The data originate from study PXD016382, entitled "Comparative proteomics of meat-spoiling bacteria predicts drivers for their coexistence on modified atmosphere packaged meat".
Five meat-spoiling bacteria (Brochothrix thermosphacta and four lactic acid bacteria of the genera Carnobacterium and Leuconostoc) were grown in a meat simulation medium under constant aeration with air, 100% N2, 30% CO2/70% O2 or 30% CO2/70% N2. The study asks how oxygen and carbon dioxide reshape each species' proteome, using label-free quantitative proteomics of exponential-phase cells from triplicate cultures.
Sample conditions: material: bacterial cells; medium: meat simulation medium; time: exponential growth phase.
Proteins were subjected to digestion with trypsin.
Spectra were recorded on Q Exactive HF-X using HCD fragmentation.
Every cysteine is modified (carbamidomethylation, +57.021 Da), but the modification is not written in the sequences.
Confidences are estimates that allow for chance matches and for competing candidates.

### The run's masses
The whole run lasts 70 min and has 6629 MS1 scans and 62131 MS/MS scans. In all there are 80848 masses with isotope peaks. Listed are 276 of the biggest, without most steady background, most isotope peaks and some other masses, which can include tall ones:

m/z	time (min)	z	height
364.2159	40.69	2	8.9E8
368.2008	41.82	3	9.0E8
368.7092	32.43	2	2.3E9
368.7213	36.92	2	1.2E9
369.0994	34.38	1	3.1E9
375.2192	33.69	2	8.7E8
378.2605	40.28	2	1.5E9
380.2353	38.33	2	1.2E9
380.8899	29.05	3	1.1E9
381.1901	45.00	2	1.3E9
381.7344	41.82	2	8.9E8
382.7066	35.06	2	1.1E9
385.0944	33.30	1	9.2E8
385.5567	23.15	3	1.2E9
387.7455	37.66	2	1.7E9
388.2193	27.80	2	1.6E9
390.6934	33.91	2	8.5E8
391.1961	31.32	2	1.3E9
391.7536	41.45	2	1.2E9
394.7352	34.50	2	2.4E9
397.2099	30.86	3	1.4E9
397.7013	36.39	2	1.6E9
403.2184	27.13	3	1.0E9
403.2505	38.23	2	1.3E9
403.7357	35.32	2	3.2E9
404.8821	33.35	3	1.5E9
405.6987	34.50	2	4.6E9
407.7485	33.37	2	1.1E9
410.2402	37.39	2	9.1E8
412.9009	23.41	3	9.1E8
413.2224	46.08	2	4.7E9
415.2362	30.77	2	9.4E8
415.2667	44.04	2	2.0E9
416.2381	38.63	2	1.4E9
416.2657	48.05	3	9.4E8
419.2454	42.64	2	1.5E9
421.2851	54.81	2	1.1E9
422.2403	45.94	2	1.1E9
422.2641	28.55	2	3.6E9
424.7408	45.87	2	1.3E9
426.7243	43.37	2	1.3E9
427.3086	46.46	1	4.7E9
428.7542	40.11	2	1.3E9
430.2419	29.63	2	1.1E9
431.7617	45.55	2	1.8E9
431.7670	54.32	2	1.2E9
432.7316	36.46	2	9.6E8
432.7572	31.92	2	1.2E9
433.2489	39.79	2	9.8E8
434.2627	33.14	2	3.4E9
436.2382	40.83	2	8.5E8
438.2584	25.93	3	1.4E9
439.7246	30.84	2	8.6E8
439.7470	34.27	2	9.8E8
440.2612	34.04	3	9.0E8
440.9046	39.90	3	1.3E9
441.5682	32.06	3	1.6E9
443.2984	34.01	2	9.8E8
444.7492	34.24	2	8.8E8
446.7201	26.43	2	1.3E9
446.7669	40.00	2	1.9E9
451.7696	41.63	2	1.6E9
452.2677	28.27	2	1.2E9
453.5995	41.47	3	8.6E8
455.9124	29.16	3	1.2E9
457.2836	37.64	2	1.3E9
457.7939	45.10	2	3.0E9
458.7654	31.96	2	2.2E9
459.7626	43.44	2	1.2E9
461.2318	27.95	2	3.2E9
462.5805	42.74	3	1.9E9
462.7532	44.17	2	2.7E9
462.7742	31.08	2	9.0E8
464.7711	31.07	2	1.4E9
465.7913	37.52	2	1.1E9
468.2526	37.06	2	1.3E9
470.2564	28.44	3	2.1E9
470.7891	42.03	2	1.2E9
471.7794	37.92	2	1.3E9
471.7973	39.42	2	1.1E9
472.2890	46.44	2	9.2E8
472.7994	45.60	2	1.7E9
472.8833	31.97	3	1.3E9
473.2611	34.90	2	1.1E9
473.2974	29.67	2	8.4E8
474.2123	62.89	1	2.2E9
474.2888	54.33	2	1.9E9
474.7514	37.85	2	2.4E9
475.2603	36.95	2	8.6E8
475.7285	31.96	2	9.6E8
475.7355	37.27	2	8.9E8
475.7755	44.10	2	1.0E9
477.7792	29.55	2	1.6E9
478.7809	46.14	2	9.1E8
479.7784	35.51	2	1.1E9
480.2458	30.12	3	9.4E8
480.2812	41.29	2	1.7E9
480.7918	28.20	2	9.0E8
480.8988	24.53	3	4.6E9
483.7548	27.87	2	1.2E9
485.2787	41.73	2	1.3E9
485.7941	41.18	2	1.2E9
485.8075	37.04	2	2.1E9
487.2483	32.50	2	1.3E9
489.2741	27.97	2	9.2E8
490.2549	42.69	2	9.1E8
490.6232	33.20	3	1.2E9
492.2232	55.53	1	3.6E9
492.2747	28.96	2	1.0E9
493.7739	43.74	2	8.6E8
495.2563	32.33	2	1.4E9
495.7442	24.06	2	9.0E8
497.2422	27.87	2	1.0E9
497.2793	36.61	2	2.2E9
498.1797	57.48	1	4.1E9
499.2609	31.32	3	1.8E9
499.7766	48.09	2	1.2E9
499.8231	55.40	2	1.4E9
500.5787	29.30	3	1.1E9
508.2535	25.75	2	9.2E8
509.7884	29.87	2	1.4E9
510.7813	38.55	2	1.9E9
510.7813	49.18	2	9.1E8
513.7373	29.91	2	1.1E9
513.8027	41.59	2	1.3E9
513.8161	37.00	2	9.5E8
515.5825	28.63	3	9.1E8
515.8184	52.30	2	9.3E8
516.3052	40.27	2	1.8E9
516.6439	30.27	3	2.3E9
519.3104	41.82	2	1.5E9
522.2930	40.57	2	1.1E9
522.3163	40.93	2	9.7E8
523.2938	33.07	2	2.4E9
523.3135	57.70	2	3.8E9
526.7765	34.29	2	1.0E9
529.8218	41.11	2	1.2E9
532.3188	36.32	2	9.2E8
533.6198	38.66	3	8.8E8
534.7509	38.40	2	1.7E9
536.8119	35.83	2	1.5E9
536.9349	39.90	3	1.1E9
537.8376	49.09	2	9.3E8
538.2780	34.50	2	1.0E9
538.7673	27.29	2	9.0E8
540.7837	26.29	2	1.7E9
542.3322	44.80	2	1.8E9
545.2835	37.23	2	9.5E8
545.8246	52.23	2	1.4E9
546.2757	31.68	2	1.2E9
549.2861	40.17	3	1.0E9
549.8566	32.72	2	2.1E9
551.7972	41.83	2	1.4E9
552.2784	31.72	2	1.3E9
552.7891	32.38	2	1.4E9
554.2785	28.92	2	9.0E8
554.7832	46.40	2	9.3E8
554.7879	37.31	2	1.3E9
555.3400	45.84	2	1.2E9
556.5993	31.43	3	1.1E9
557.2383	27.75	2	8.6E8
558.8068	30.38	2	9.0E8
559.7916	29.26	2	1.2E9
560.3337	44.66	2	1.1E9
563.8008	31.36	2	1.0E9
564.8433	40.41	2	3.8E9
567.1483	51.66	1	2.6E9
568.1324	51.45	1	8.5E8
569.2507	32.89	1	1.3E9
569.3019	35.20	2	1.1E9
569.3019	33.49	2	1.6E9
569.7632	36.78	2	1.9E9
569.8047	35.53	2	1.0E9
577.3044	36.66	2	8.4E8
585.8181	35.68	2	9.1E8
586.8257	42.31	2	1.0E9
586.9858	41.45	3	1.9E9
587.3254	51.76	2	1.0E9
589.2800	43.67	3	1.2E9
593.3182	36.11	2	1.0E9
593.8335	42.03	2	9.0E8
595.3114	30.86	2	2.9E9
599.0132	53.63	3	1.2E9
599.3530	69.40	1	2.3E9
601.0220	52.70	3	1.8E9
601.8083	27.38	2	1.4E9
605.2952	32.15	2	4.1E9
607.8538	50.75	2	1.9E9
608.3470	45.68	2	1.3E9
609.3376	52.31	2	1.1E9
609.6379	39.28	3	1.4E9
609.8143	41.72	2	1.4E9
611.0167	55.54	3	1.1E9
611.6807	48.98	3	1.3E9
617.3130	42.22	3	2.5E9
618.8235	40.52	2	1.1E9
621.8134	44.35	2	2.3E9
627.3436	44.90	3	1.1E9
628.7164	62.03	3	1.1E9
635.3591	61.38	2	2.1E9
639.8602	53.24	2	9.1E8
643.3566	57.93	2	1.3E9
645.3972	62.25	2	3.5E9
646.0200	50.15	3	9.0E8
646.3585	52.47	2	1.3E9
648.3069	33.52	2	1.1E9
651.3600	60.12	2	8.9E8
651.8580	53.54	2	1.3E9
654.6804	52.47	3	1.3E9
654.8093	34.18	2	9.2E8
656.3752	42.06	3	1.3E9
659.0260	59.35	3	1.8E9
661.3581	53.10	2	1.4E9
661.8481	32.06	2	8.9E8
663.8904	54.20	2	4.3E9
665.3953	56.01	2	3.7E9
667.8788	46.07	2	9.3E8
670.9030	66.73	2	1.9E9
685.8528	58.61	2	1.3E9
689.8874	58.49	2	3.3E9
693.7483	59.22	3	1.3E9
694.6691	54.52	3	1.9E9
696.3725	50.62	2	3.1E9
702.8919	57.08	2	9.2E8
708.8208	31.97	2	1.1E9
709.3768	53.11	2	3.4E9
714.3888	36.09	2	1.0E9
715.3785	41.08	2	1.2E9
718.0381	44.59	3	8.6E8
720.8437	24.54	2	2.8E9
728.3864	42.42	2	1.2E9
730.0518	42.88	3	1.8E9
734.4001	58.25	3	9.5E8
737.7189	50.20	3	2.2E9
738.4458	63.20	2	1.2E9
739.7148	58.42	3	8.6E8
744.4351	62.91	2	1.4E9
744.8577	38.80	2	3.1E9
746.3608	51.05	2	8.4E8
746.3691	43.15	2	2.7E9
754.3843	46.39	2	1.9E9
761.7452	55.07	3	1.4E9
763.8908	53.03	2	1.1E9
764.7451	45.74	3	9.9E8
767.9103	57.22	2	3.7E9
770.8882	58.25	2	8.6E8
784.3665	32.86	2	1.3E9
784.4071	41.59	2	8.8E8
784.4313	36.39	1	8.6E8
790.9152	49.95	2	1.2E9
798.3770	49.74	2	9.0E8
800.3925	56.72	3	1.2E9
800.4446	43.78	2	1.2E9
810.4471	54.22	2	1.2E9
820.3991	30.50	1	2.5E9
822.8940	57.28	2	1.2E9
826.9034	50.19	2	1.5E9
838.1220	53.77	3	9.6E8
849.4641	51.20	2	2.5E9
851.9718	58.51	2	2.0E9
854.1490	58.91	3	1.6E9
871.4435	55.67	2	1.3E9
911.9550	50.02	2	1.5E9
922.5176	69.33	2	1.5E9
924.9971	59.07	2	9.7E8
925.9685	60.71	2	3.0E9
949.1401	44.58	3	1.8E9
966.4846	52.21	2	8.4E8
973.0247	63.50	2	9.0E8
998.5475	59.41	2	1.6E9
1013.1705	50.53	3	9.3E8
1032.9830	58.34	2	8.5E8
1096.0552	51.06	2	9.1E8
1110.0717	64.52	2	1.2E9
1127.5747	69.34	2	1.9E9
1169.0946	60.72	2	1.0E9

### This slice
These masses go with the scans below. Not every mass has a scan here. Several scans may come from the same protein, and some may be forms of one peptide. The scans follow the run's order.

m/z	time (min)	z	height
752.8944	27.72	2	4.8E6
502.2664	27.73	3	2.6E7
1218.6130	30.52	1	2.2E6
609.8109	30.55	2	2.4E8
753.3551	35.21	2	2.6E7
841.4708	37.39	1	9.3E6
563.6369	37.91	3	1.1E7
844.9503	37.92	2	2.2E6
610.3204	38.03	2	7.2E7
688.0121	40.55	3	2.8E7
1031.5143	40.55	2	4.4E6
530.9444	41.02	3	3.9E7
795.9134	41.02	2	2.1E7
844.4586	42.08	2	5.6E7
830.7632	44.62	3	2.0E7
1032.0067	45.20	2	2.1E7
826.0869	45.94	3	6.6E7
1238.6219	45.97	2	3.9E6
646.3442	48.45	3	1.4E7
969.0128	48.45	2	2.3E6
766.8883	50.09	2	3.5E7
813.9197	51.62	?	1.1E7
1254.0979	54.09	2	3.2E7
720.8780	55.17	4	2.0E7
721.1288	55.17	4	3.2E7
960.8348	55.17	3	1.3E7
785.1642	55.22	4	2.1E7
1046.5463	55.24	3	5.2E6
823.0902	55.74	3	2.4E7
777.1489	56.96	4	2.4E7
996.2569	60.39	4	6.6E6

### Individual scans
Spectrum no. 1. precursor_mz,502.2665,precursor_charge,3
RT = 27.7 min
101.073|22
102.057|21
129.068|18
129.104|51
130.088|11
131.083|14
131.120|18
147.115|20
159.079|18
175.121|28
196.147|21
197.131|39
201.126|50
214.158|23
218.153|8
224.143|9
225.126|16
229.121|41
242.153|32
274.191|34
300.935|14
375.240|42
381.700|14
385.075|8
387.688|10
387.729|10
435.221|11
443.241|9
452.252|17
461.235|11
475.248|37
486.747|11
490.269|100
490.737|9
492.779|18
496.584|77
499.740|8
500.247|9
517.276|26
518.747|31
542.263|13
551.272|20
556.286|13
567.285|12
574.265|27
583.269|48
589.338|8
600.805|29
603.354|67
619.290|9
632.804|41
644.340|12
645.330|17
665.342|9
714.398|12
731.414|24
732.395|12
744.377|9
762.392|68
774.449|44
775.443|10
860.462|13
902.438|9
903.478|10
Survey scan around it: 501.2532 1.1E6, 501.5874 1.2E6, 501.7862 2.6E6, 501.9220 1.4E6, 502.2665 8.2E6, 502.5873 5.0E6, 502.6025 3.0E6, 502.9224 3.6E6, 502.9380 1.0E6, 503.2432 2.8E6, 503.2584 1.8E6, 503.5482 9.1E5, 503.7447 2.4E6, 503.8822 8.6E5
Shortlist: {"ASKETQEQIDTVR": "secure"}
Fragment matches:
imm Q: 101.073
imm E: 102.057
a2: 131.083
b2: 159.079
y1: 175.121
y2: 274.191
y3: 375.240
b7++: 387.688
y4: 490.269
b5-NH3: 500.247
y10-H2O++: 600.805
y5: 603.354
b6: 645.330
y11-NH3++: 665.342
y6: 731.414
y7: 860.462
b8: 902.438

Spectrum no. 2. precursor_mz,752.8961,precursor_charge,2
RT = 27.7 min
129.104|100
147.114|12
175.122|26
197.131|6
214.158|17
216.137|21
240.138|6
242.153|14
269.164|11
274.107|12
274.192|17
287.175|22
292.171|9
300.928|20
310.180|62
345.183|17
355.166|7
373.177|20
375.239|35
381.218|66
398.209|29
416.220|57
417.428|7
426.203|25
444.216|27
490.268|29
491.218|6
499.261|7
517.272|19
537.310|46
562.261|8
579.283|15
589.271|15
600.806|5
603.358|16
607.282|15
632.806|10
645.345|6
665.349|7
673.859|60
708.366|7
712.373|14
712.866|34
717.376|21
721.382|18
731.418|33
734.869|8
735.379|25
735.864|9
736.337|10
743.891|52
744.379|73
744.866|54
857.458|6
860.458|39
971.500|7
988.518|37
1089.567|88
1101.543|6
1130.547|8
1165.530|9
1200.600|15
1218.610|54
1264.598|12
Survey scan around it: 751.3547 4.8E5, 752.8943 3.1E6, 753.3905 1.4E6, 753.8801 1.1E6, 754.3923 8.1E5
The same neutral mass as scan 1, in a different charge state and at about the same time. Recurring here: that scan's y1, y2, y3, y4, y5, y6 and y7.
Shortlist: {"ASKETQEQIDTVR": "secure"}
Fragment matches:
y1: 175.122
int(QI-CO): 214.158
int(SK): 216.137
int(QI): 242.153
b3-H2O: 269.164
y2: 274.192
b3: 287.175
int(SKE): 345.183
y3: 375.239
b4-H2O: 398.209
b4: 416.220
y4: 490.268
b5-H2O: 499.261
b5: 517.272
y10-H2O++: 600.806
y5: 603.358
y11-NH3++: 665.349
y11++: 673.859
y12-H2O++: 708.366
y12++: 717.376
y6: 731.418
precursor-H2O++: 743.891
precursor-NH3++: 744.379
y7: 860.458
y8-NH3: 971.500
y8: 988.518
y9: 1089.567
b10: 1130.547
y10-H2O: 1200.600
y10: 1218.610

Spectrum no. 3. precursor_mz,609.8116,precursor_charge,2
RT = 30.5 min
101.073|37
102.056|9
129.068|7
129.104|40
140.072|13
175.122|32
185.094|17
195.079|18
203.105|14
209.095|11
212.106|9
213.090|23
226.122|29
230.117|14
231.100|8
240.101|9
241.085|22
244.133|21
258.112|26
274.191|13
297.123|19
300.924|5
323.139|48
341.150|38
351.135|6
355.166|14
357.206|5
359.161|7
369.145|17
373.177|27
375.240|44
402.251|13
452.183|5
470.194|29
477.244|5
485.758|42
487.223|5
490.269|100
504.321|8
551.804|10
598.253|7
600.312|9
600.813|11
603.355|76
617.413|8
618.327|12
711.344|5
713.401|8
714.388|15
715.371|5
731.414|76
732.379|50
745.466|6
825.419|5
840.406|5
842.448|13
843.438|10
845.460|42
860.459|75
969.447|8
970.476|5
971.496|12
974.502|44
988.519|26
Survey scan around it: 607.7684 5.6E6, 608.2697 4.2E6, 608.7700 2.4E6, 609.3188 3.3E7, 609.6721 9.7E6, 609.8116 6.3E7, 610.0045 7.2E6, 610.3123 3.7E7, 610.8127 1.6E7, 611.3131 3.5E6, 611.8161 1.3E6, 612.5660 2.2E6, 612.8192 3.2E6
Against scan 2, the neutral mass is about 286.17 Da lighter. Shared peaks include scan 2's y1, y2, y3, y4, y5, y6, y7 and y8. Moved by the same mass: scan 2's b5 to 231.100 (b2 here).
Shortlist: {"ETQEQIDTVR": "secure"}
Fragment matches:
imm Q: 101.073
a1: 102.056
y1: 175.122
a2: 203.105
int(TQ-H2O): 212.106
b2-H2O: 213.090
int(TQ): 230.117
b2: 231.100
int(QE-H2O): 240.101
int(QE): 258.112
y2: 274.191
b3-H2O: 341.150
y6-H2O++: 357.206
b3: 359.161
y3: 375.240
b4-H2O: 470.194
y8-H2O++: 485.758
int(TQEQ): 487.223
y4: 490.269
b5-H2O: 598.253
y5: 603.355
b6-H2O: 711.344
y6-H2O: 713.401
y6-NH3: 714.388
y6: 731.414
y7-H2O: 842.448
y7-NH3: 843.438
y7: 860.459
y8-NH3: 971.496
y8: 988.519

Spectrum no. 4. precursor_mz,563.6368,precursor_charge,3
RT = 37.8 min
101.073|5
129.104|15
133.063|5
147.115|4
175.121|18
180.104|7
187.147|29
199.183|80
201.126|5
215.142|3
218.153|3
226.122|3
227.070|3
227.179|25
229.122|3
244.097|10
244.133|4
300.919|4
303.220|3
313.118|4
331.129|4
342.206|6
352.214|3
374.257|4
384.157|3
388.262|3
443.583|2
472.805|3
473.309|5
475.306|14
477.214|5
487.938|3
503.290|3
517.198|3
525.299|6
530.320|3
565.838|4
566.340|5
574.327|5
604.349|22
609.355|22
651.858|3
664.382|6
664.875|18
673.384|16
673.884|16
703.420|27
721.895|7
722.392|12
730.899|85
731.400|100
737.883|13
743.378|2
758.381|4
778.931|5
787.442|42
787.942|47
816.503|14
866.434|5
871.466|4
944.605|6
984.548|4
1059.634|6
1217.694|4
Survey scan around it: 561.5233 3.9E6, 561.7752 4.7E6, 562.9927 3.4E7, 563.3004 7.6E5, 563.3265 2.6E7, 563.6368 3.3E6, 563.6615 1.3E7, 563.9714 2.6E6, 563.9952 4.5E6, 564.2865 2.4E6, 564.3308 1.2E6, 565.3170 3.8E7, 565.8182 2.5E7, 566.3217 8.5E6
Shortlist: {"TIGDSVDKDAIAN(deam)AVAK": "probable"}
Fragment matches:
y1-H2O: 129.104
y1: 147.115
a2: 187.147
y2-NH3: 201.126
b2: 215.142
y2: 218.153
y4: 388.262
y5: 503.290
y6: 574.327
y13++: 651.858
y15++: 737.883
y10-NH3: 984.548

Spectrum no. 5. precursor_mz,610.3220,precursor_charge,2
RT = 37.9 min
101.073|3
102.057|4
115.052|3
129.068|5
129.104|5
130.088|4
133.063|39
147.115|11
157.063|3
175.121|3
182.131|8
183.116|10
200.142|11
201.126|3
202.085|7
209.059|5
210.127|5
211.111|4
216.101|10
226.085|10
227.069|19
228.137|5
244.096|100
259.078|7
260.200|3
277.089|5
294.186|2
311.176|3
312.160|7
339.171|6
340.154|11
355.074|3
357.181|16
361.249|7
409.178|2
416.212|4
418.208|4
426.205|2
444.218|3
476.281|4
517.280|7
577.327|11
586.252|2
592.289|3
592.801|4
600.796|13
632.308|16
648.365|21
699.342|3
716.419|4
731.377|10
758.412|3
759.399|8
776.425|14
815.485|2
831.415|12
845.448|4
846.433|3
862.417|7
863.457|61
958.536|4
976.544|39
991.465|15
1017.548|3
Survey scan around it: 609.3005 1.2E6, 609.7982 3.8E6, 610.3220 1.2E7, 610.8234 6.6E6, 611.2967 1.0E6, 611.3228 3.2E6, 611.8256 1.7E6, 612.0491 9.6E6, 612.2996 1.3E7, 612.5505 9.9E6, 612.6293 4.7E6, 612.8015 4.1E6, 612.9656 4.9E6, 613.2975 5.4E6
Shortlist: {"DQLSQATDTIK": "secure"}
Fragment matches:
imm Q: 101.073
y1-H2O: 129.104
y1-NH3: 130.088
y1: 147.115
int(LS-H2O): 183.116
int(LS): 201.126
a2: 216.101
b2-H2O: 226.085
b2-NH3: 227.069
b2: 244.096
y2: 260.200
b3-H2O: 339.171
b3-NH3: 340.154
b3: 357.181
y3: 361.249
b4-H2O: 426.205
b4: 444.218
y4: 476.281
y5: 577.327
y6: 648.365
y7-H2O: 758.412
y7-NH3: 759.399
y7: 776.425
y8-H2O: 845.448
y8-NH3: 846.433
y8: 863.457
y9-H2O: 958.536
y9: 976.544

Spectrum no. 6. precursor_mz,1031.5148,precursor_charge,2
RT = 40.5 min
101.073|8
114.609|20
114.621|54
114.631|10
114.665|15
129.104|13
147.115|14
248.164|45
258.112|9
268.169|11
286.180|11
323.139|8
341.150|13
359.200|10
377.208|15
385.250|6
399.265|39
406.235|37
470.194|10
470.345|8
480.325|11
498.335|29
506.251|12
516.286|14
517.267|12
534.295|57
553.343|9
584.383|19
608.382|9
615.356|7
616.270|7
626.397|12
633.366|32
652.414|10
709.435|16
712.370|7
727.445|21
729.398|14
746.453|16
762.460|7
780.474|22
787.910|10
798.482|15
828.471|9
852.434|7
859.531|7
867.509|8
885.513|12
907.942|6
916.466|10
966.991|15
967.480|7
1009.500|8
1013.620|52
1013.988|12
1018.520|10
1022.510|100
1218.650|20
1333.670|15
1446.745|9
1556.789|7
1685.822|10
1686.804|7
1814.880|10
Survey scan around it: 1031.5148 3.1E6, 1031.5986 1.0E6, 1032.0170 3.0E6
Compared with scan 3, this peptide measures about 843.41 Da heavier. Moved by the same mass: that scan's y1 to 1018.520 (y8 here), y3 to 1218.650 (y10 here), y4 to 1333.670 (y11 here), y5 to 1446.745 (y12 here).
Shortlist: {"ETQEQIDTVRENLEETK": "secure"}
Fragment matches:
imm Q: 101.073
y1-H2O: 129.104
y1: 147.115
y2: 248.164
b3-H2O: 341.150
y3-H2O: 359.200
y3: 377.208
b4-H2O: 470.194
y4: 506.251
b5: 616.270
y13++: 787.910
y14++: 852.434
y15-NH3++: 907.942
y15++: 916.466
y16++: 966.991
y8: 1018.520
precursor-H2O++: 1022.510
y10: 1218.650
y11: 1333.670
y12: 1446.745
y13-H2O: 1556.789
b14: 1685.822
y15-NH3: 1814.880

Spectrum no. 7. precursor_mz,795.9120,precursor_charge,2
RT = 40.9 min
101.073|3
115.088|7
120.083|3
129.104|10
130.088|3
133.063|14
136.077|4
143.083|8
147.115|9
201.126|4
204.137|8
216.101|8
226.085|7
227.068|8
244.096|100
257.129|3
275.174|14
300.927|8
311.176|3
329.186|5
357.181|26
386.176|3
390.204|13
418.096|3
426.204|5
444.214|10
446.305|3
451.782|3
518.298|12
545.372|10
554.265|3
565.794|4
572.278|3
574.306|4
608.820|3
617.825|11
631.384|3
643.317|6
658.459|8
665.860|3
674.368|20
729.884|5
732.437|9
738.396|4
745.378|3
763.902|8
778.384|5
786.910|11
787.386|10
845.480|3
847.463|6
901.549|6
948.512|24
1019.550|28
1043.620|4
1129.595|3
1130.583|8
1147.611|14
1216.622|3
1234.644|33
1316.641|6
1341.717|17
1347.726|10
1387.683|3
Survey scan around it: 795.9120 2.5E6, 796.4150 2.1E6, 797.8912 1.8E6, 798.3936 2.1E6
Relative to scan 5, the neutral mass is about 371.18 Da heavier. Recurring here: that scan's b2, b3, b4 and y1. Shifted by that mass: that scan's y2 to 631.384 (y6 here), y3 to 732.437 (y7 here), y4 to 847.463 (y8 here), y5 to 948.512 (y9 here), y6 to 1019.550 (y10 here).
Shortlist: {"DQLSQATDTIKDAGK": "secure"}
Fragment matches:
imm Q: 101.073
y1-H2O: 129.104
y1-NH3: 130.088
y1: 147.115
int(LS): 201.126
y2: 204.137
a2: 216.101
b2-H2O: 226.085
b2-NH3: 227.068
b2: 244.096
y3: 275.174
a3: 329.186
b3: 357.181
y4: 390.204
b4-H2O: 426.204
b4: 444.214
y5: 518.298
b5-H2O: 554.265
y11-NH3++: 565.794
b5: 572.278
y11++: 574.306
y12-H2O++: 608.820
y12++: 617.825
y6: 631.384
b6: 643.317
y13-NH3++: 665.860
y13++: 674.368
y14-NH3++: 729.884
y7: 732.437
y14++: 738.396
precursor-H2O++: 786.910
y8: 847.463
y9: 948.512
y10: 1019.550
y11-H2O: 1129.595
y11-NH3: 1130.583
y11: 1147.611
y12-H2O: 1216.622
y12: 1234.644
b12: 1316.641
y13: 1347.726
b13: 1387.683

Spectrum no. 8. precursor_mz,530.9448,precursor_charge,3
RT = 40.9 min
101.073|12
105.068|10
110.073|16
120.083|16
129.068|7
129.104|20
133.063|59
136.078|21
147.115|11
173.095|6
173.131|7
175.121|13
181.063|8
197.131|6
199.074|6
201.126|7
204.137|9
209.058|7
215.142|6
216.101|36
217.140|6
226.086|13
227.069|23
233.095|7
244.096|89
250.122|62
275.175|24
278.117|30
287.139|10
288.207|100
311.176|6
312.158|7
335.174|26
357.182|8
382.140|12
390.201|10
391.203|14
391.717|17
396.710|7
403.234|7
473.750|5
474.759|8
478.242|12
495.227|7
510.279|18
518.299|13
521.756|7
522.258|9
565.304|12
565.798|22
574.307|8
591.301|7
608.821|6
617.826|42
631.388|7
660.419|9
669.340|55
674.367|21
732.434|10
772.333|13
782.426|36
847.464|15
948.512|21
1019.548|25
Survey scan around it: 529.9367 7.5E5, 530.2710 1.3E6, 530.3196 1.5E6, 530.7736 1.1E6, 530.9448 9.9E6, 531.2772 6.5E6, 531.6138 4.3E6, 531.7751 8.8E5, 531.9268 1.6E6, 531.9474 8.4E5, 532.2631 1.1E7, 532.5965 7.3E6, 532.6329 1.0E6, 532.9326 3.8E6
Same neutral mass as scan 7, in a different charge state and at about the same time. Recurring here: that scan's y6, y7, y8, y9, y10, y11++, y12++ and y13++.
Shortlist: {"DQLSQATDTIKDAGK": "secure"}
Fragment matches:
imm Q: 101.073
y1-H2O: 129.104
y1: 147.115
y2: 204.137
a2: 216.101
b2-H2O: 226.086
b2-NH3: 227.069
b2: 244.096
y3: 275.175
int(SQA): 287.139
b3: 357.182
y4: 390.201
y9++: 474.759
y10++: 510.279
y5: 518.299
y11-H2O++: 565.304
y11-NH3++: 565.798
y11++: 574.307
y12-H2O++: 608.821
y12++: 617.826
y6: 631.388
y13++: 674.367
y7: 732.434
y8: 847.464
y9: 948.512
y10: 1019.548

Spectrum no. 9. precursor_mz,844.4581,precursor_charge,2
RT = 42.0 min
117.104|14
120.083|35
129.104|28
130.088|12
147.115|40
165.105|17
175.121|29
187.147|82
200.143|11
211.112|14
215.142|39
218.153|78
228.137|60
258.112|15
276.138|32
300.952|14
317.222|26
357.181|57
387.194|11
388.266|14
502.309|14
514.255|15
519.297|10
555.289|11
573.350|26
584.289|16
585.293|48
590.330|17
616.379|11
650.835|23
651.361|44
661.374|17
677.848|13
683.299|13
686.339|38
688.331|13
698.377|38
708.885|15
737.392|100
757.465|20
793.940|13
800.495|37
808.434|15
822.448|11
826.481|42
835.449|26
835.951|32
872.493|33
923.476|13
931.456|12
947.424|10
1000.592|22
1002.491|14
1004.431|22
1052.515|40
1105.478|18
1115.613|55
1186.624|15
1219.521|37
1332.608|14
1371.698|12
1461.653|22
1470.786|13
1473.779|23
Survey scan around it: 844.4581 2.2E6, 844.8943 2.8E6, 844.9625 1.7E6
Against scan 4, this peptide measures about 0.99 Da lighter. Recurring here: that scan's b2, y1, y2 and y4. Shifted by that mass, divided by the ion's charge: scan 4's y5 to 502.309, y6 to 573.350, y13++ to 651.361, y15++ to 737.392.
Shortlist: {"TIGDSVDKDAIANAVAK": "secure"}
Fragment matches:
y1-H2O: 129.104
y1-NH3: 130.088
y1: 147.115
a2: 187.147
y2-H2O: 200.143
b2: 215.142
y2: 218.153
y3: 317.222
b4: 387.194
y4: 388.266
y5: 502.309
b6-H2O: 555.289
y6: 573.350
b12-NH3++: 585.293
b13++: 650.835
y13++: 651.361
b14-NH3++: 677.848
b14++: 686.339
b7: 688.331
y14++: 708.885
y15++: 737.392
y8: 757.465
y16++: 793.940
precursor-H2O++: 835.449
precursor-NH3++: 835.951
y9: 872.493
b9: 931.456
y10: 1000.592
b10: 1002.491
y11: 1115.613
b12: 1186.624
b14: 1371.698
b15: 1470.786
y15: 1473.779
Likely also present: VQEINTGTYCFDNK, charge 2, m/z 844.89; its peaks: b2 228.137, b3 357.181, y8 1004.431, y9 1105.478, y10 1219.521, y11 1332.608, y12 1461.653

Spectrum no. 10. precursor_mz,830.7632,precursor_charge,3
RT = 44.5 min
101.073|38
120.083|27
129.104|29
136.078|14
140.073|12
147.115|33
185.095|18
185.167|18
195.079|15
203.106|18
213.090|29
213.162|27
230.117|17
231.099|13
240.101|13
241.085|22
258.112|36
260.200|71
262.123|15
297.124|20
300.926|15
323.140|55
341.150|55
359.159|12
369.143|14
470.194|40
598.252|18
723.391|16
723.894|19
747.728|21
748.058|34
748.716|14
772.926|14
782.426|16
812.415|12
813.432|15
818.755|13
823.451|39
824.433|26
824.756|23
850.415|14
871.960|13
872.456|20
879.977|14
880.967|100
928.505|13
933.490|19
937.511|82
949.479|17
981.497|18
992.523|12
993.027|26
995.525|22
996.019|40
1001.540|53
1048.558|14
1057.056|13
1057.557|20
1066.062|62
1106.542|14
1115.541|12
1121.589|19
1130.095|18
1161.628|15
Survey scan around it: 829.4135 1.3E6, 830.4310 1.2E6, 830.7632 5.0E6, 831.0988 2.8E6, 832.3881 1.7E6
Shortlist: {"ETQEQIDTVRENLEETKADLK via the M+1 peak": "secure"}
Fragment matches:
imm Q: 101.073
y1-H2O: 129.104
y1: 147.115
a2: 203.106
b2-H2O: 213.090
int(TQ): 230.117
b2: 231.099
int(QE-H2O): 240.101
int(QE): 258.112
y2: 260.200
b3-H2O: 341.150
b3: 359.159
b4-H2O: 470.194
b5-H2O: 598.252
y12++: 723.391
y12++ isotope: 723.894
y13++: 772.926
y14++: 823.451
precursor-NH3+++: 824.756
y15-H2O++: 871.960
y15-NH3++: 872.456
y15++: 880.967
y16-H2O++: 928.505
y16++: 937.511
y17-NH3++: 993.027
y17++: 1001.540
y18-H2O++: 1057.056
y18-NH3++: 1057.557
y18++: 1066.062
b19-H2O++: 1106.542
b19++: 1115.541
y19-NH3++: 1121.589
y19++: 1130.095

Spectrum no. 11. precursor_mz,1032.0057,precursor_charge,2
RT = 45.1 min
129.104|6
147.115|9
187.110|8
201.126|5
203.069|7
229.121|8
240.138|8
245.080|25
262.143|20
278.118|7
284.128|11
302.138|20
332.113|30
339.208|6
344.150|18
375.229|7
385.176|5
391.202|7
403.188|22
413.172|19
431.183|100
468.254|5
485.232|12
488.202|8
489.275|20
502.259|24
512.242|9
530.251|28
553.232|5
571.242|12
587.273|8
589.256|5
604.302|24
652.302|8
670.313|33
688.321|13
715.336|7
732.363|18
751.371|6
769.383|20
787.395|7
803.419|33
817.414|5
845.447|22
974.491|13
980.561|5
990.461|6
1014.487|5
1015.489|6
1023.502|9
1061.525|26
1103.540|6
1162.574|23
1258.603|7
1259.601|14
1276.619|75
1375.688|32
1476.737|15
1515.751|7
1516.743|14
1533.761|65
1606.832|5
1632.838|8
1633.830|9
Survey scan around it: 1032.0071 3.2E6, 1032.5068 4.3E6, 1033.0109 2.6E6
Shortlist: {"VSDEVGTVNTSELQDNIDK": "secure"}
Fragment matches:
y1-H2O: 129.104
y1: 147.115
b2: 187.110
int(TV): 201.126
int(SD): 203.069
int(EV): 229.121
int(DE): 245.080
y2: 262.143
b3-H2O: 284.128
b3: 302.138
int(SDE): 332.113
int(DEV): 344.150
y3: 375.229
a4: 403.188
b4-H2O: 413.172
b4: 431.183
y4: 489.275
a5: 502.259
b5-H2O: 512.242
b5: 530.251
b6: 587.273
y5: 604.302
b7-H2O: 670.313
b7: 688.321
y6-NH3: 715.336
y6: 732.363
b8-H2O: 769.383
b8: 787.395
y7: 845.447
y8: 974.491
precursor-NH3++: 1023.502
y9: 1061.525
y10: 1162.574
y11-H2O: 1258.603
y11-NH3: 1259.601
y11: 1276.619
y12: 1375.688
y13: 1476.737
y14-H2O: 1515.751
y14-NH3: 1516.743
y14: 1533.761
y15: 1632.838
y15 isotope: 1633.830

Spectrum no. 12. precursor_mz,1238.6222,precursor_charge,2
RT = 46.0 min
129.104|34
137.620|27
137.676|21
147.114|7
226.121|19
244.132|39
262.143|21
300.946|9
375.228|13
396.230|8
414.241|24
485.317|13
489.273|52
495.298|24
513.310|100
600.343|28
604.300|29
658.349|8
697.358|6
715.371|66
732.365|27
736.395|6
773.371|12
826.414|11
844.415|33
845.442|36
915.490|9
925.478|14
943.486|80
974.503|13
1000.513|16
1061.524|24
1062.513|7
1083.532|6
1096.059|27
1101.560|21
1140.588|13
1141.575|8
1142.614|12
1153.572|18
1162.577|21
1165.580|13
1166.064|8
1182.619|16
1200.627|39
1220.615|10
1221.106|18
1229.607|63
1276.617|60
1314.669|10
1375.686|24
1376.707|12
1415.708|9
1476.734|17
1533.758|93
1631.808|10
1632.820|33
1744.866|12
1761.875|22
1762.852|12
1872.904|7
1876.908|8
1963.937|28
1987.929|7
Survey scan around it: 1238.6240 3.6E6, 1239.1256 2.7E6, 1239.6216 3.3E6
Compared with scan 11, this peptide measures about 413.23 Da heavier. The peaks in common include that scan's y7, y9, y10, y11, y12, y13, y14 and y15. Moved by the same mass: that scan's b2 to 600.343 (b6 here), b3 to 715.371 (b7 here), b4 to 844.415 (b8 here), b5 to 943.486 (b9 here), b6 to 1000.513 (b10 here).
Shortlist: {"GIDKVSDEVGTVNTSELQDNIDK": "secure"}
Fragment matches:
y1-H2O: 129.104
y1: 147.114
y2-H2O: 244.132
y2: 262.143
y3: 375.228
b4-H2O: 396.230
b4: 414.241
a5: 485.317
y4: 489.273
b5-H2O: 495.298
b5: 513.310
b6: 600.343
y5: 604.300
b7-H2O: 697.358
b7: 715.371
y6: 732.365
b8-H2O: 826.414
b8: 844.415
y7: 845.442
a9: 915.490
b9-H2O: 925.478
b9: 943.486
b10: 1000.513
y9: 1061.524
y20++: 1096.059
b11: 1101.560
y21++: 1153.572
y10: 1162.577
b22++: 1165.580
b12-H2O: 1182.619
b12: 1200.627
precursor-H2O++: 1229.607
y11: 1276.617
b13: 1314.669
y12: 1375.686
b14: 1415.708
y13: 1476.734
y14: 1533.758
b16: 1631.808
y15: 1632.820
b17: 1744.866
y16: 1761.875
y17: 1876.908
y18: 1963.937

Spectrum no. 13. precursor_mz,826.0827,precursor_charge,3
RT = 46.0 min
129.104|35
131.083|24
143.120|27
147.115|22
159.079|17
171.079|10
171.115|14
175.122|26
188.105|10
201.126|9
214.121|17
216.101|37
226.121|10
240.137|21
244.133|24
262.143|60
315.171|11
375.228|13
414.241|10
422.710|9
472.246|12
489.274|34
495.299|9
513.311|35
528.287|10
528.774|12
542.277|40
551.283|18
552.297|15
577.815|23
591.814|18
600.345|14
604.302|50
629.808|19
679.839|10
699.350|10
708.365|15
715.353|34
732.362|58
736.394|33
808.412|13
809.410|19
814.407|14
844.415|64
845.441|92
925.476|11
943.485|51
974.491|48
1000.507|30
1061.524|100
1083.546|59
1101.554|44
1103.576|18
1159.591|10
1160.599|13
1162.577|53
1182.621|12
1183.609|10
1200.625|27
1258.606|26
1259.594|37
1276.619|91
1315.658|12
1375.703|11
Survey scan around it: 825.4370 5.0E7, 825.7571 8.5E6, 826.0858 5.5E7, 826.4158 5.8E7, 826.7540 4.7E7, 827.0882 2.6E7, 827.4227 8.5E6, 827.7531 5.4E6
Same neutral mass as scan 12, in a different charge state and at about the same time. Shared peaks include scan 12's y3, y4, y5, y6, y7, y9, y10 and y11.
Shortlist: {"GIDKVSDEVGTVNTSELQDNIDK": "secure"}
Fragment matches:
y1-H2O: 129.104
int(GT-CO): 131.083
a2: 143.120
y1: 147.115
int(GT): 159.079
b2: 171.115
int(NT-CO): 188.105
int(TV): 201.126
int(VN): 214.121
int(NT): 216.101
y2-H2O: 244.133
y2: 262.143
int(TVN): 315.171
y3: 375.228
b4: 414.241
b8++: 422.710
b9++: 472.246
y4: 489.274
b5-H2O: 495.299
b5: 513.311
b11-H2O++: 542.277
b11++: 551.283
b12-H2O++: 591.814
b6: 600.345
y5: 604.302
y11-H2O++: 629.808
y12-NH3++: 679.839
b14++: 708.365
y6: 732.362
y15-NH3++: 808.412
b8: 844.415
y7: 845.441
b9-H2O: 925.476
b9: 943.485
y8: 974.491
b10: 1000.507
y9: 1061.524
b11-H2O: 1083.546
b11: 1101.554
y10: 1162.577
b12-H2O: 1182.621
b12-NH3: 1183.609
b12: 1200.625
y11-H2O: 1258.606
y11-NH3: 1259.594
y11: 1276.619

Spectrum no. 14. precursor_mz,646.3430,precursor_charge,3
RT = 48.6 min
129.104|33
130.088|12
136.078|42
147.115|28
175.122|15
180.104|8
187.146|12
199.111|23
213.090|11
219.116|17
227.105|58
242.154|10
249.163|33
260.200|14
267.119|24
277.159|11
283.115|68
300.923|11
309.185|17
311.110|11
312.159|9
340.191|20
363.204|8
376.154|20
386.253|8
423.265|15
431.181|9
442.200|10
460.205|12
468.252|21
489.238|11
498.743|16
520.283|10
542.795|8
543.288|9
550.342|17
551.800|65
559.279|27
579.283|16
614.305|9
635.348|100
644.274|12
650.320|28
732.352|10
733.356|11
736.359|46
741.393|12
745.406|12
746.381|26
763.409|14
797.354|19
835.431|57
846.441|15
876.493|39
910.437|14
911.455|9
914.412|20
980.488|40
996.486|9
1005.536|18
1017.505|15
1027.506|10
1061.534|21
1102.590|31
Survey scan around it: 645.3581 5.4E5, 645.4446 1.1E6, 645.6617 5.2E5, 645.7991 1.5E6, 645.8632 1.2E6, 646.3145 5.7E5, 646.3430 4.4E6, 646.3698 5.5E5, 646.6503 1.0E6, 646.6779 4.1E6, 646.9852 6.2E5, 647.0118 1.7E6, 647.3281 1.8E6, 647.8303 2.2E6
Shortlist: {"YLKDTDVPELQPDYLK": "secure"}
Fragment matches:
y1-H2O: 129.104
y1-NH3: 130.088
imm Y: 136.078
y1: 147.115
int(PE-CO): 199.111
int(PD): 213.090
int(PE): 227.105
int(LQ): 242.154
a2: 249.163
y2: 260.200
b2: 277.159
int(DVP): 312.159
int(PEL): 340.191
int(PDY): 376.154
y3: 423.265
int(DTDV): 431.181
int(PELQ): 468.252
int(PDYL): 489.238
b4: 520.283
y9-H2O++: 542.795
y9-NH3++: 543.288
y9++: 551.800
y5: 635.348
b6: 736.359
y6-NH3: 746.381
y6: 763.409
b7: 835.431
y7: 876.493
y8: 1005.536
b9: 1061.534
y9: 1102.590

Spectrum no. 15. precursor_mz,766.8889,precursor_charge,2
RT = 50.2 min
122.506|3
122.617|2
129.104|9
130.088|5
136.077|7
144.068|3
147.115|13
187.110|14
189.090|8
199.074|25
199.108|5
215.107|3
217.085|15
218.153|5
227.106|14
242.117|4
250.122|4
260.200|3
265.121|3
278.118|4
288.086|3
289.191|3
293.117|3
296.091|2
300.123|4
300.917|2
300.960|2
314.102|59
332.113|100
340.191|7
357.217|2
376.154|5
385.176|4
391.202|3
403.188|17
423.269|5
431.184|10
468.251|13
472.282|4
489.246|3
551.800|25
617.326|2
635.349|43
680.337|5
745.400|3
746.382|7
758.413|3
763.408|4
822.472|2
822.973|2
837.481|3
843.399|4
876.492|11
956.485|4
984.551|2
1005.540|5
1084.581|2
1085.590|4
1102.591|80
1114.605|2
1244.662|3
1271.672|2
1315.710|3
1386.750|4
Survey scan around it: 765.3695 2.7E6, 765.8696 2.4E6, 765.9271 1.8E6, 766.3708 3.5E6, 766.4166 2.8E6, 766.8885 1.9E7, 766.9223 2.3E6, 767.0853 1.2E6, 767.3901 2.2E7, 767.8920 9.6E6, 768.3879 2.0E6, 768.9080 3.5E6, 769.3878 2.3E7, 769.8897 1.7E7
Against scan 14, the neutral mass is about 404.24 Da lighter. Shared peaks include scan 14's y2, y3, y5, y6, y7, y8, y9 and y9++. Moved by the same mass: scan 14's b6 to 332.113 (b3 here), b7 to 431.184 (b4 here).
Shortlist: {"DTDVPELQPDYLK": "secure"}
Fragment matches:
y1-H2O: 129.104
y1-NH3: 130.088
imm Y: 136.077
y1: 147.115
int(DV-CO): 187.110
a2: 189.090
b2-H2O: 199.074
int(DV): 215.107
b2: 217.085
int(PE): 227.106
y2: 260.200
b3-H2O: 314.102
b3: 332.113
int(PEL): 340.191
int(PDY): 376.154
a4: 403.188
y3: 423.269
b4: 431.184
int(PELQ): 468.251
y9++: 551.800
y5: 635.349
int(PELQPD): 680.337
y6-H2O: 745.400
y6-NH3: 746.382
y6: 763.408
y7: 876.492
y8: 1005.540
y9-H2O: 1084.581
y9: 1102.591

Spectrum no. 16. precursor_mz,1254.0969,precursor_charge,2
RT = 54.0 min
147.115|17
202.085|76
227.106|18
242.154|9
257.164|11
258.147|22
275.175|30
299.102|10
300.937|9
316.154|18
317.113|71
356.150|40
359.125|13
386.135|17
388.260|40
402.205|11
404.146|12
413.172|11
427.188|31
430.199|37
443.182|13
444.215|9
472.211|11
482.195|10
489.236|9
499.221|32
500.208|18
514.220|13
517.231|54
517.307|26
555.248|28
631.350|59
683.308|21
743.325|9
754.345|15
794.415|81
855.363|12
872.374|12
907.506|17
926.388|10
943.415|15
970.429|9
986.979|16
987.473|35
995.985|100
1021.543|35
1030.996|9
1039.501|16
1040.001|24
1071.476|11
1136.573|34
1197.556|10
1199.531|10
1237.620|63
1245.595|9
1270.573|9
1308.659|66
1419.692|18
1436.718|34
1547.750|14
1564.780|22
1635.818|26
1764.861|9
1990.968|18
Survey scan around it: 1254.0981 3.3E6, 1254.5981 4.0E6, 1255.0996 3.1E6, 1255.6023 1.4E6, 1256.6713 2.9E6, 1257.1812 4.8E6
Shortlist: {"NSDLSPEEAQQATDNIYNELQK": "secure"}
Fragment matches:
y1: 147.115
b2: 202.085
int(PE): 227.106
int(LQ): 242.154
y2-H2O: 257.164
y2-NH3: 258.147
y2: 275.175
b3-H2O: 299.102
int(SDL): 316.154
b3: 317.113
int(PEE): 356.150
y3: 388.260
a4: 402.205
b4-NH3: 413.172
int(PEEA): 427.188
b4: 430.199
int(SPEE): 443.182
int(TDNI): 444.215
a5: 489.236
b5-H2O: 499.221
b5-NH3: 500.208
b5: 517.231
y4: 517.307
int(PEEAQ): 555.248
y5: 631.350
int(PEEAQQ): 683.308
b7: 743.325
y6: 794.415
b8: 872.374
y7: 907.506
b9-NH3: 926.388
b9: 943.415
y17-H2O++: 986.979
y17-NH3++: 987.473
y17++: 995.985
y8: 1021.543
y18-NH3++: 1030.996
y18++: 1039.501
y18++ isotope: 1040.001
b10: 1071.476
y9: 1136.573
b11: 1199.531
y10: 1237.620
b12: 1270.573
y11: 1308.659
y12-NH3: 1419.692
y12: 1436.718
y13-NH3: 1547.750
y13: 1564.780
y14: 1635.818
y15: 1764.861
y17: 1990.968

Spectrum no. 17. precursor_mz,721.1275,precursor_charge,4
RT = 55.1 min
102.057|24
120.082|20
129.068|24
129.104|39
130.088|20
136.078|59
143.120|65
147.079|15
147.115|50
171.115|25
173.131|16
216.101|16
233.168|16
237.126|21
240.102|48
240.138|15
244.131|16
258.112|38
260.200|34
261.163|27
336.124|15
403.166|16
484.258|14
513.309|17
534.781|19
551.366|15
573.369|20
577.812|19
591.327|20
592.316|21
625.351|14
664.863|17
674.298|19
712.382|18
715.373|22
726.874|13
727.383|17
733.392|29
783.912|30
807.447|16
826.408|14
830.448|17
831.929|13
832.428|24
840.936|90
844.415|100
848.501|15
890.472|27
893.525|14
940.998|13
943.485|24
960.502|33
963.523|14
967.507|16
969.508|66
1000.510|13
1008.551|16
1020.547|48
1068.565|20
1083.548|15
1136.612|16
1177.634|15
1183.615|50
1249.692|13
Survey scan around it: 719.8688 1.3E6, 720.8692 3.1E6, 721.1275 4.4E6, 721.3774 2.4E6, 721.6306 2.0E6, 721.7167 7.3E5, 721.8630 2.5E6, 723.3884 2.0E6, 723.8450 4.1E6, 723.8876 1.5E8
Shortlist: {"GIDKVSDEVGTVNTSELQDNIDKYLK via the M+1 peak": "secure"}
Fragment matches:
imm E: 102.057
y1-H2O: 129.104
y1-NH3: 130.088
imm Y: 136.078
a2: 143.120
y1: 147.115
b2: 171.115
int(NT): 216.101
int(DK): 244.131
y2: 260.200
b5: 513.309
y4: 551.366
y10++: 625.351
b7: 715.373
y12++: 733.392
y13++: 783.912
b8-H2O: 826.408
y14-H2O++: 831.929
y14-NH3++: 832.428
y14++: 840.936
b8: 844.415
y15++: 890.472
y7: 893.525
y16++: 940.998
b9: 943.485
y17-H2O++: 960.502
y17++: 969.508
b10: 1000.510
y8: 1008.551
y9: 1136.612
y10: 1249.692

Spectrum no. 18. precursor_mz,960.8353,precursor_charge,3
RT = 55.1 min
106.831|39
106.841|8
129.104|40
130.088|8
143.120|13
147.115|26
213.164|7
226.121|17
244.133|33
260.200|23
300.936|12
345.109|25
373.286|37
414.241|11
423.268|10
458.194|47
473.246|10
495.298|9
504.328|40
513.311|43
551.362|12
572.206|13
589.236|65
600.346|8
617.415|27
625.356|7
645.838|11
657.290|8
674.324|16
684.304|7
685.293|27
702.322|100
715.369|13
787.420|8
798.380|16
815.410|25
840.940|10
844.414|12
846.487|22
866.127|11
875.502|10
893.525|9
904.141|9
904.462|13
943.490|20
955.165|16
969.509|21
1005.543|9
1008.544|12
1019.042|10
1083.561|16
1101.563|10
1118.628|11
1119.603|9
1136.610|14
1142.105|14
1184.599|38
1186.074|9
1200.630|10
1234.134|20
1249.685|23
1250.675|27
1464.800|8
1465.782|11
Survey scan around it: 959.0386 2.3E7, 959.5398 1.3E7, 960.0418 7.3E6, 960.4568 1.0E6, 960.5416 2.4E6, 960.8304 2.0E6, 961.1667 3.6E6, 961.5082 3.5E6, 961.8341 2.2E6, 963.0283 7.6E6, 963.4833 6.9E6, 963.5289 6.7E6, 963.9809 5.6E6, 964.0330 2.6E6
Relative to scan 12, the neutral mass is about 404.25 Da heavier. Recurring here: that scan's b5, b6, b7, b8, b9, b11, b12 and y1. Moved by the same mass: that scan's y4 to 893.525 (y7 here), y5 to 1008.544 (y8 here), y6 to 1136.610 (y9 here), y7 to 1249.685 (y10 here), y9 to 1465.782 (y12 here).
Shortlist: {"GIDKVSDEVGTVNTSELQDNIDKYLK": "secure"}
Fragment matches:
y1-H2O: 129.104
y1-NH3: 130.088
a2: 143.120
y1: 147.115
y2: 260.200
b4: 414.241
y3: 423.268
int(DNID): 458.194
b5-H2O: 495.298
b5: 513.311
y4: 551.362
b6: 600.346
y10++: 625.356
b7: 715.369
y14++: 840.940
b8: 844.414
y7-H2O: 875.502
y7: 893.525
b9: 943.490
precursor-NH3+++: 955.165
y17++: 969.509
y8: 1008.544
y18++: 1019.042
y19++: 1083.561
b11: 1101.563
y9-NH3: 1119.603
y9: 1136.610
y21++: 1184.599
b12: 1200.630
y22++: 1234.134
y10: 1249.685
y12: 1465.782

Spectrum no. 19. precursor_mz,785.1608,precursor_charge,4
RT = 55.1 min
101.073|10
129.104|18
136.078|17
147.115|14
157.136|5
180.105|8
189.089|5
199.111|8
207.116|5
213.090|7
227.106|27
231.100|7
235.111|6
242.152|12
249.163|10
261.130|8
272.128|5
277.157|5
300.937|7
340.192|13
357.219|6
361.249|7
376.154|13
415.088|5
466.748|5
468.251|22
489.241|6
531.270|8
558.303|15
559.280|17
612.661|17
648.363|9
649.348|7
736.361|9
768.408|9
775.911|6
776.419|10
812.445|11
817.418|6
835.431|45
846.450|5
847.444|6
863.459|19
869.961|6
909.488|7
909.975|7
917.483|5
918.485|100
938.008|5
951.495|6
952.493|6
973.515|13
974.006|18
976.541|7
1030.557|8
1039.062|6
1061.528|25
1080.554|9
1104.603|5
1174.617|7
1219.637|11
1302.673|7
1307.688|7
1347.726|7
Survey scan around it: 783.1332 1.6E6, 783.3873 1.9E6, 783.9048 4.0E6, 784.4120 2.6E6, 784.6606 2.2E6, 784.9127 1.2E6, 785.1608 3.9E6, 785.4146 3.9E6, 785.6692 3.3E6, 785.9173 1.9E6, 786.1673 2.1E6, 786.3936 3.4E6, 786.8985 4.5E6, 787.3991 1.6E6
Against scan 14, this peptide measures about 1200.61 Da heavier. Recurring here: that scan's b2, b6, b7, b9 and y1.
Shortlist: {"YLKDTDVPELQPDYLKDQLSQATDTIK": "secure"}
Fragment matches:
imm Q: 101.073
y1-H2O: 129.104
imm Y: 136.078
y1: 147.115
int(PE-CO): 199.111
int(PD): 213.090
int(PE): 227.106
int(LQ): 242.152
a2: 249.163
b2: 277.157
int(PEL): 340.192
int(LKD): 357.219
y3: 361.249
int(PDY): 376.154
b8++: 466.748
int(PELQ): 468.251
int(PDYL): 489.241
b9++: 531.270
y16+++: 612.661
y6: 648.363
b6: 736.361
y20+++: 768.408
y7: 776.419
y14++: 812.445
b7-H2O: 817.418
b7: 835.431
y8: 863.459
y15++: 869.961
y16-H2O++: 909.488
y16-NH3++: 909.975
y16++: 918.485
b16-NH3++: 951.495
y17-H2O++: 973.515
y17-NH3++: 974.006
y9: 976.541
y18-NH3++: 1030.557
y18++: 1039.062
b9: 1061.528
y10: 1104.603
b10: 1174.617
y11: 1219.637
b11: 1302.673
y12: 1347.726

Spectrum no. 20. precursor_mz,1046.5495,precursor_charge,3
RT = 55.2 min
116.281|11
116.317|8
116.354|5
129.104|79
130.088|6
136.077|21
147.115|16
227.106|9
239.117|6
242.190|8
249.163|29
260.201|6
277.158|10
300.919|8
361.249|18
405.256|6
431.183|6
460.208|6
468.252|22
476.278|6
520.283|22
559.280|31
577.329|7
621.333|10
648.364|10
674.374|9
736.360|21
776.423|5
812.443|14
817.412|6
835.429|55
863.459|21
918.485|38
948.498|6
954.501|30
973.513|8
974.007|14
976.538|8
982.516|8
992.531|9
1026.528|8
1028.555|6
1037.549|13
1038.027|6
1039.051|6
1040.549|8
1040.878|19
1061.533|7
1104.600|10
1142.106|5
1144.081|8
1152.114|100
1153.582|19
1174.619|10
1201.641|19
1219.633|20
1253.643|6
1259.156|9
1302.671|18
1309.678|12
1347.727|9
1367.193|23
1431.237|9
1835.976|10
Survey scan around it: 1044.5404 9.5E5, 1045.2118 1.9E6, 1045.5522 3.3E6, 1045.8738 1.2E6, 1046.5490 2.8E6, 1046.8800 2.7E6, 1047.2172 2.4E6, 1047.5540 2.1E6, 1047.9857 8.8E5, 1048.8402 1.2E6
Same neutral mass as scan 19, at another charge and at about the same time. Shared peaks include scan 19's y8, y9, y10, y11, y12, y14++, y16++ and y18++.
Shortlist: {"YLKDTDVPELQPDYLKDQLSQATDTIK": "secure"}
Fragment matches:
y1-H2O: 129.104
y1-NH3: 130.088
imm Y: 136.077
y1: 147.115
int(PE): 227.106
y2-H2O: 242.190
a2: 249.163
y2: 260.201
b2: 277.158
y3: 361.249
b3: 405.256
int(DTDV): 431.183
int(KDTD): 460.208
int(PELQ): 468.252
y4: 476.278
b4: 520.283
y5: 577.329
b5: 621.333
y6: 648.364
y12++: 674.374
b6: 736.360
y7: 776.423
y14++: 812.443
b7-H2O: 817.412
b7: 835.429
y8: 863.459
y16++: 918.485
y25+++: 954.501
y17-H2O++: 973.513
y17-NH3++: 974.007
y9: 976.538
y17++: 982.516
y18++: 1039.051
precursor-H2O+++: 1040.549
precursor-NH3+++: 1040.878
b9: 1061.533
y10: 1104.600
y20++: 1152.114
b10: 1174.619
y21++: 1201.641
y11: 1219.633
y22++: 1259.156
b11: 1302.671
y23++: 1309.678
y12: 1347.727
y24++: 1367.193
y25++: 1431.237
y16: 1835.976

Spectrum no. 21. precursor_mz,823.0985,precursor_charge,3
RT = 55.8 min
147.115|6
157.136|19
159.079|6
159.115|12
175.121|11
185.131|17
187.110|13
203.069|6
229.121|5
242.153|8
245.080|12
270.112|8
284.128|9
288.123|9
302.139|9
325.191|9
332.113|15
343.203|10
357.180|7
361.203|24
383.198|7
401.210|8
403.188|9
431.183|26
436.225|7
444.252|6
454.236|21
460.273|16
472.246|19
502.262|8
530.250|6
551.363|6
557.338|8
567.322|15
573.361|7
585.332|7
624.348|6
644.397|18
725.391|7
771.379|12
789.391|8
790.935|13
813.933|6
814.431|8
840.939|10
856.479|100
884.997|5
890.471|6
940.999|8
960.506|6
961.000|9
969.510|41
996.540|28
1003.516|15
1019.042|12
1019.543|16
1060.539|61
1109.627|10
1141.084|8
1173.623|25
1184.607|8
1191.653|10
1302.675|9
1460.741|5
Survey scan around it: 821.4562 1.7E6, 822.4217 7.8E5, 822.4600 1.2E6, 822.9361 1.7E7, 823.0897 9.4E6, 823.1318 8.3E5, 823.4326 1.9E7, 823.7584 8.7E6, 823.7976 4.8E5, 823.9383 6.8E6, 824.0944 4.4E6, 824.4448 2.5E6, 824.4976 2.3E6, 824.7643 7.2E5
Relative to scan 11, this peptide measures about 404.28 Da heavier. Shared peaks include scan 11's b2, b3, b4, b5 and y1.
Shortlist: {"VSDEVGTVNTSELQDNIDKYLK": "probable"}
Fragment matches:
y1: 147.115
a2: 159.115
b2: 187.110
b3-H2O: 284.128
b3: 302.139
int(SDE): 332.113
int(LQD): 357.180
a4: 403.188
b4: 431.183
a5: 502.262
b5: 530.250
y4: 551.363
y14++: 840.939
y15++: 890.471
y16++: 940.999
y17-H2O++: 960.506
y17-NH3++: 961.000
y17++: 969.510
y18++: 1019.042
y18++ isotope: 1019.543
y20++: 1141.084
y21++: 1184.607

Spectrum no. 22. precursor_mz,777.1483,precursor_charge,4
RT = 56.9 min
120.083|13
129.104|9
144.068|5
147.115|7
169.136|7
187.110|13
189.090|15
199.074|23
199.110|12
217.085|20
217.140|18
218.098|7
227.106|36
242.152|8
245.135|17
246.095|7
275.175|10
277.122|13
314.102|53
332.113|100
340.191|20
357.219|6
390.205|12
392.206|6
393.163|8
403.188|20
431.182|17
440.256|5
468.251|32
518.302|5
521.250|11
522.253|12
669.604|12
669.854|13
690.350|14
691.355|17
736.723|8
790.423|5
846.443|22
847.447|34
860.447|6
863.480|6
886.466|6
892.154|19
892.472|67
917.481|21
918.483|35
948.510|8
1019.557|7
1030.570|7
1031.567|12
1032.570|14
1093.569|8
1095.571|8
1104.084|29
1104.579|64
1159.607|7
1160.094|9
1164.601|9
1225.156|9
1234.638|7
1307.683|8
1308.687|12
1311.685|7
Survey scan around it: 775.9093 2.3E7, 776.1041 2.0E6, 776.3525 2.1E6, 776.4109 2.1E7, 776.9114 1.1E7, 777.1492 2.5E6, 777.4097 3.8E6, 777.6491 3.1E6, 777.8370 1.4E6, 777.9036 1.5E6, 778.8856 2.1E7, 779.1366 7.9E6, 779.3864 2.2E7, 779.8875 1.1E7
Shortlist: {"DTDVPELQPDYLKDQLSQATDTIKDAGK via the M+1 peak": "favoured", "DTDVPELQPDYLKDQ(deam)LSQATDTIKDAGK": "outside chance"}
Fragment matches (top candidate):
y1-H2O: 129.104
y1: 147.115
y2-NH3: 187.110
a2: 189.090
b2-H2O: 199.074
b2: 217.085
y3: 275.175
b3-H2O: 314.102
b3: 332.113
int(PEL): 340.191
int(LKD): 357.219
y4: 390.205
a4: 403.188
b4: 431.182
int(PELQ): 468.251
y5: 518.302
y8: 847.447
y9: 948.510
y10: 1019.557
y20-NH3++: 1095.571
y20++: 1104.084
y20++ isotope: 1104.579
y21-NH3++: 1159.607
y12: 1234.638

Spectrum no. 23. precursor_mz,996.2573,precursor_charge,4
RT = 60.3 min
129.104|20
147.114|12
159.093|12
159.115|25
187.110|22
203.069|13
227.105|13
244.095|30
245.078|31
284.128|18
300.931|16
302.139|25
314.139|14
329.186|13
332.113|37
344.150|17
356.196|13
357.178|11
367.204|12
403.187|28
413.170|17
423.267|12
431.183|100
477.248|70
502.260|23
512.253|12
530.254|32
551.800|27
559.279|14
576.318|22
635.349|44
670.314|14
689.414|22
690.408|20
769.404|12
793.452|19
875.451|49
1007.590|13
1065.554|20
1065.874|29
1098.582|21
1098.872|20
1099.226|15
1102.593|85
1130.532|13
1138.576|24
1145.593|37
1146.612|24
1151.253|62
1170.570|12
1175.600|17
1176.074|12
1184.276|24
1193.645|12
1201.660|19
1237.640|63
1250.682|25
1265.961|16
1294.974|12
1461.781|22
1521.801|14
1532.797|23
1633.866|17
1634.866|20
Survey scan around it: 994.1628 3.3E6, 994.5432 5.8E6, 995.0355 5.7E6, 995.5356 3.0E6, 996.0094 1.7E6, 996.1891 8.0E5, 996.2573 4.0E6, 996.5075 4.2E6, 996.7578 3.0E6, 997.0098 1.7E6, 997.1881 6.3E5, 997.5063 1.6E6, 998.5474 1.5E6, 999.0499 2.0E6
Shortlist: {"VSDEVGTVNTSELQDNIDKYLKDTDVPELQPDYLK via the M+1 peak": "favoured", "VSDEVGTVN(deam)TSELQDNIDKYLKDTDVPELQPDYLK": "outside chance", "VSDEVGTVNTSELQDN(deam)IDKYLKDTDVPELQPDYLK": "outside chance"}
Fragment matches (top candidate):
y1-H2O: 129.104
y1: 147.114
a2: 159.115
b2: 187.110
b3-H2O: 284.128
b3: 302.139
int(SDE): 332.113
int(DEV): 344.150
int(LQD): 357.178
a4: 403.187
b4-H2O: 413.170
y3: 423.267
b4: 431.183
a5: 502.260
b5: 530.254
y9++: 551.800
y5: 635.349
b7-H2O: 670.314
y27+++: 1065.554
y9: 1102.593
y30+++: 1151.253
y31+++: 1184.276
y10: 1201.660

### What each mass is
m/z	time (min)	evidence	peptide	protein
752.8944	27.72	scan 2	ASKETQEQIDTVR	CAP-Gly protein (A0AAW9K871)
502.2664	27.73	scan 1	ASKETQEQIDTVR	CAP-Gly protein (A0AAW9K871)
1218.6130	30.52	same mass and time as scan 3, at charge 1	ETQEQIDTVR	CAP-Gly protein (A0AAW9K871)
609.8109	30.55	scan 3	ETQEQIDTVR	CAP-Gly protein (A0AAW9K871)
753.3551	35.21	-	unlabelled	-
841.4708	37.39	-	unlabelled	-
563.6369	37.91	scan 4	TIGDSVDKDAIAN(deam)AVAK	CAP-Gly protein (A0AAW9K871)
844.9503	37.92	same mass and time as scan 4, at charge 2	TIGDSVDKDAIAN(deam)AVAK	CAP-Gly protein (A0AAW9K871)
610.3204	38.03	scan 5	DQLSQATDTIK	CAP-Gly protein (A0AAW9K871)
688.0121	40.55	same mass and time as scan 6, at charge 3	ETQEQIDTVRENLEETK	CAP-Gly protein (A0AAW9K871)
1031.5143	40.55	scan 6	ETQEQIDTVRENLEETK	CAP-Gly protein (A0AAW9K871)
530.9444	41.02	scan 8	DQLSQATDTIKDAGK	CAP-Gly protein (A0AAW9K871)
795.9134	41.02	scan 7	DQLSQATDTIKDAGK	CAP-Gly protein (A0AAW9K871)
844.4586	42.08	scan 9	TIGDSVDKDAIANAVAK	CAP-Gly protein (A0AAW9K871)
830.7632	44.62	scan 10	ETQEQIDTVRENLEETKADLK via the M+1 peak	CAP-Gly protein (A0AAW9K871)
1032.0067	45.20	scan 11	VSDEVGTVNTSELQDNIDK	CAP-Gly protein (A0AAW9K871)
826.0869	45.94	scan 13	GIDKVSDEVGTVNTSELQDNIDK	CAP-Gly protein (A0AAW9K871)
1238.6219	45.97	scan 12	GIDKVSDEVGTVNTSELQDNIDK	CAP-Gly protein (A0AAW9K871)
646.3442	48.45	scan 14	YLKDTDVPELQPDYLK	CAP-Gly protein (A0AAW9K871)
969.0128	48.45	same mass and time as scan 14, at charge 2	YLKDTDVPELQPDYLK	CAP-Gly protein (A0AAW9K871)
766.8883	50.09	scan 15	DTDVPELQPDYLK	CAP-Gly protein (A0AAW9K871)
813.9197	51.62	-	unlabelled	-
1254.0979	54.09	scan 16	NSDLSPEEAQQATDNIYNELQK	CAP-Gly protein (A0AAW9K871)
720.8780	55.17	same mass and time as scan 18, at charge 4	GIDKVSDEVGTVNTSELQDNIDKYLK	CAP-Gly protein (A0AAW9K871)
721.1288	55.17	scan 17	GIDKVSDEVGTVNTSELQDNIDKYLK via the M+1 peak	CAP-Gly protein (A0AAW9K871)
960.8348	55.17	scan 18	GIDKVSDEVGTVNTSELQDNIDKYLK	CAP-Gly protein (A0AAW9K871)
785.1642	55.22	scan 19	YLKDTDVPELQPDYLKDQLSQATDTIK	CAP-Gly protein (A0AAW9K871)
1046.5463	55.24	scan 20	YLKDTDVPELQPDYLKDQLSQATDTIK	CAP-Gly protein (A0AAW9K871)
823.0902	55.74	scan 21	VSDEVGTVNTSELQDNIDKYLK	CAP-Gly protein (A0AAW9K871)
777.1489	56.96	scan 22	DTDVPELQPDYLKDQLSQATDTIKDAGK via the M+1 peak (uncertain)	CAP-Gly protein (A0AAW9K871)
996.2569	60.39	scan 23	VSDEVGTVNTSELQDNIDKYLKDTDVPELQPDYLK via the M+1 peak (modification uncertain)	CAP-Gly protein (A0AAW9K871)

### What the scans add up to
- Scans 1, 2, 3, 4, 5, 6, 7, 8, 9, 10, 11, 12, 13, 14, 15, 16, 17, 18, 19, 20, 21, 22 and 23: 17 peptides of CAP-Gly protein (RAK27_13375, A0AAW9K871). These scans cover residues 153-206 and 232-294 of its 349 residues.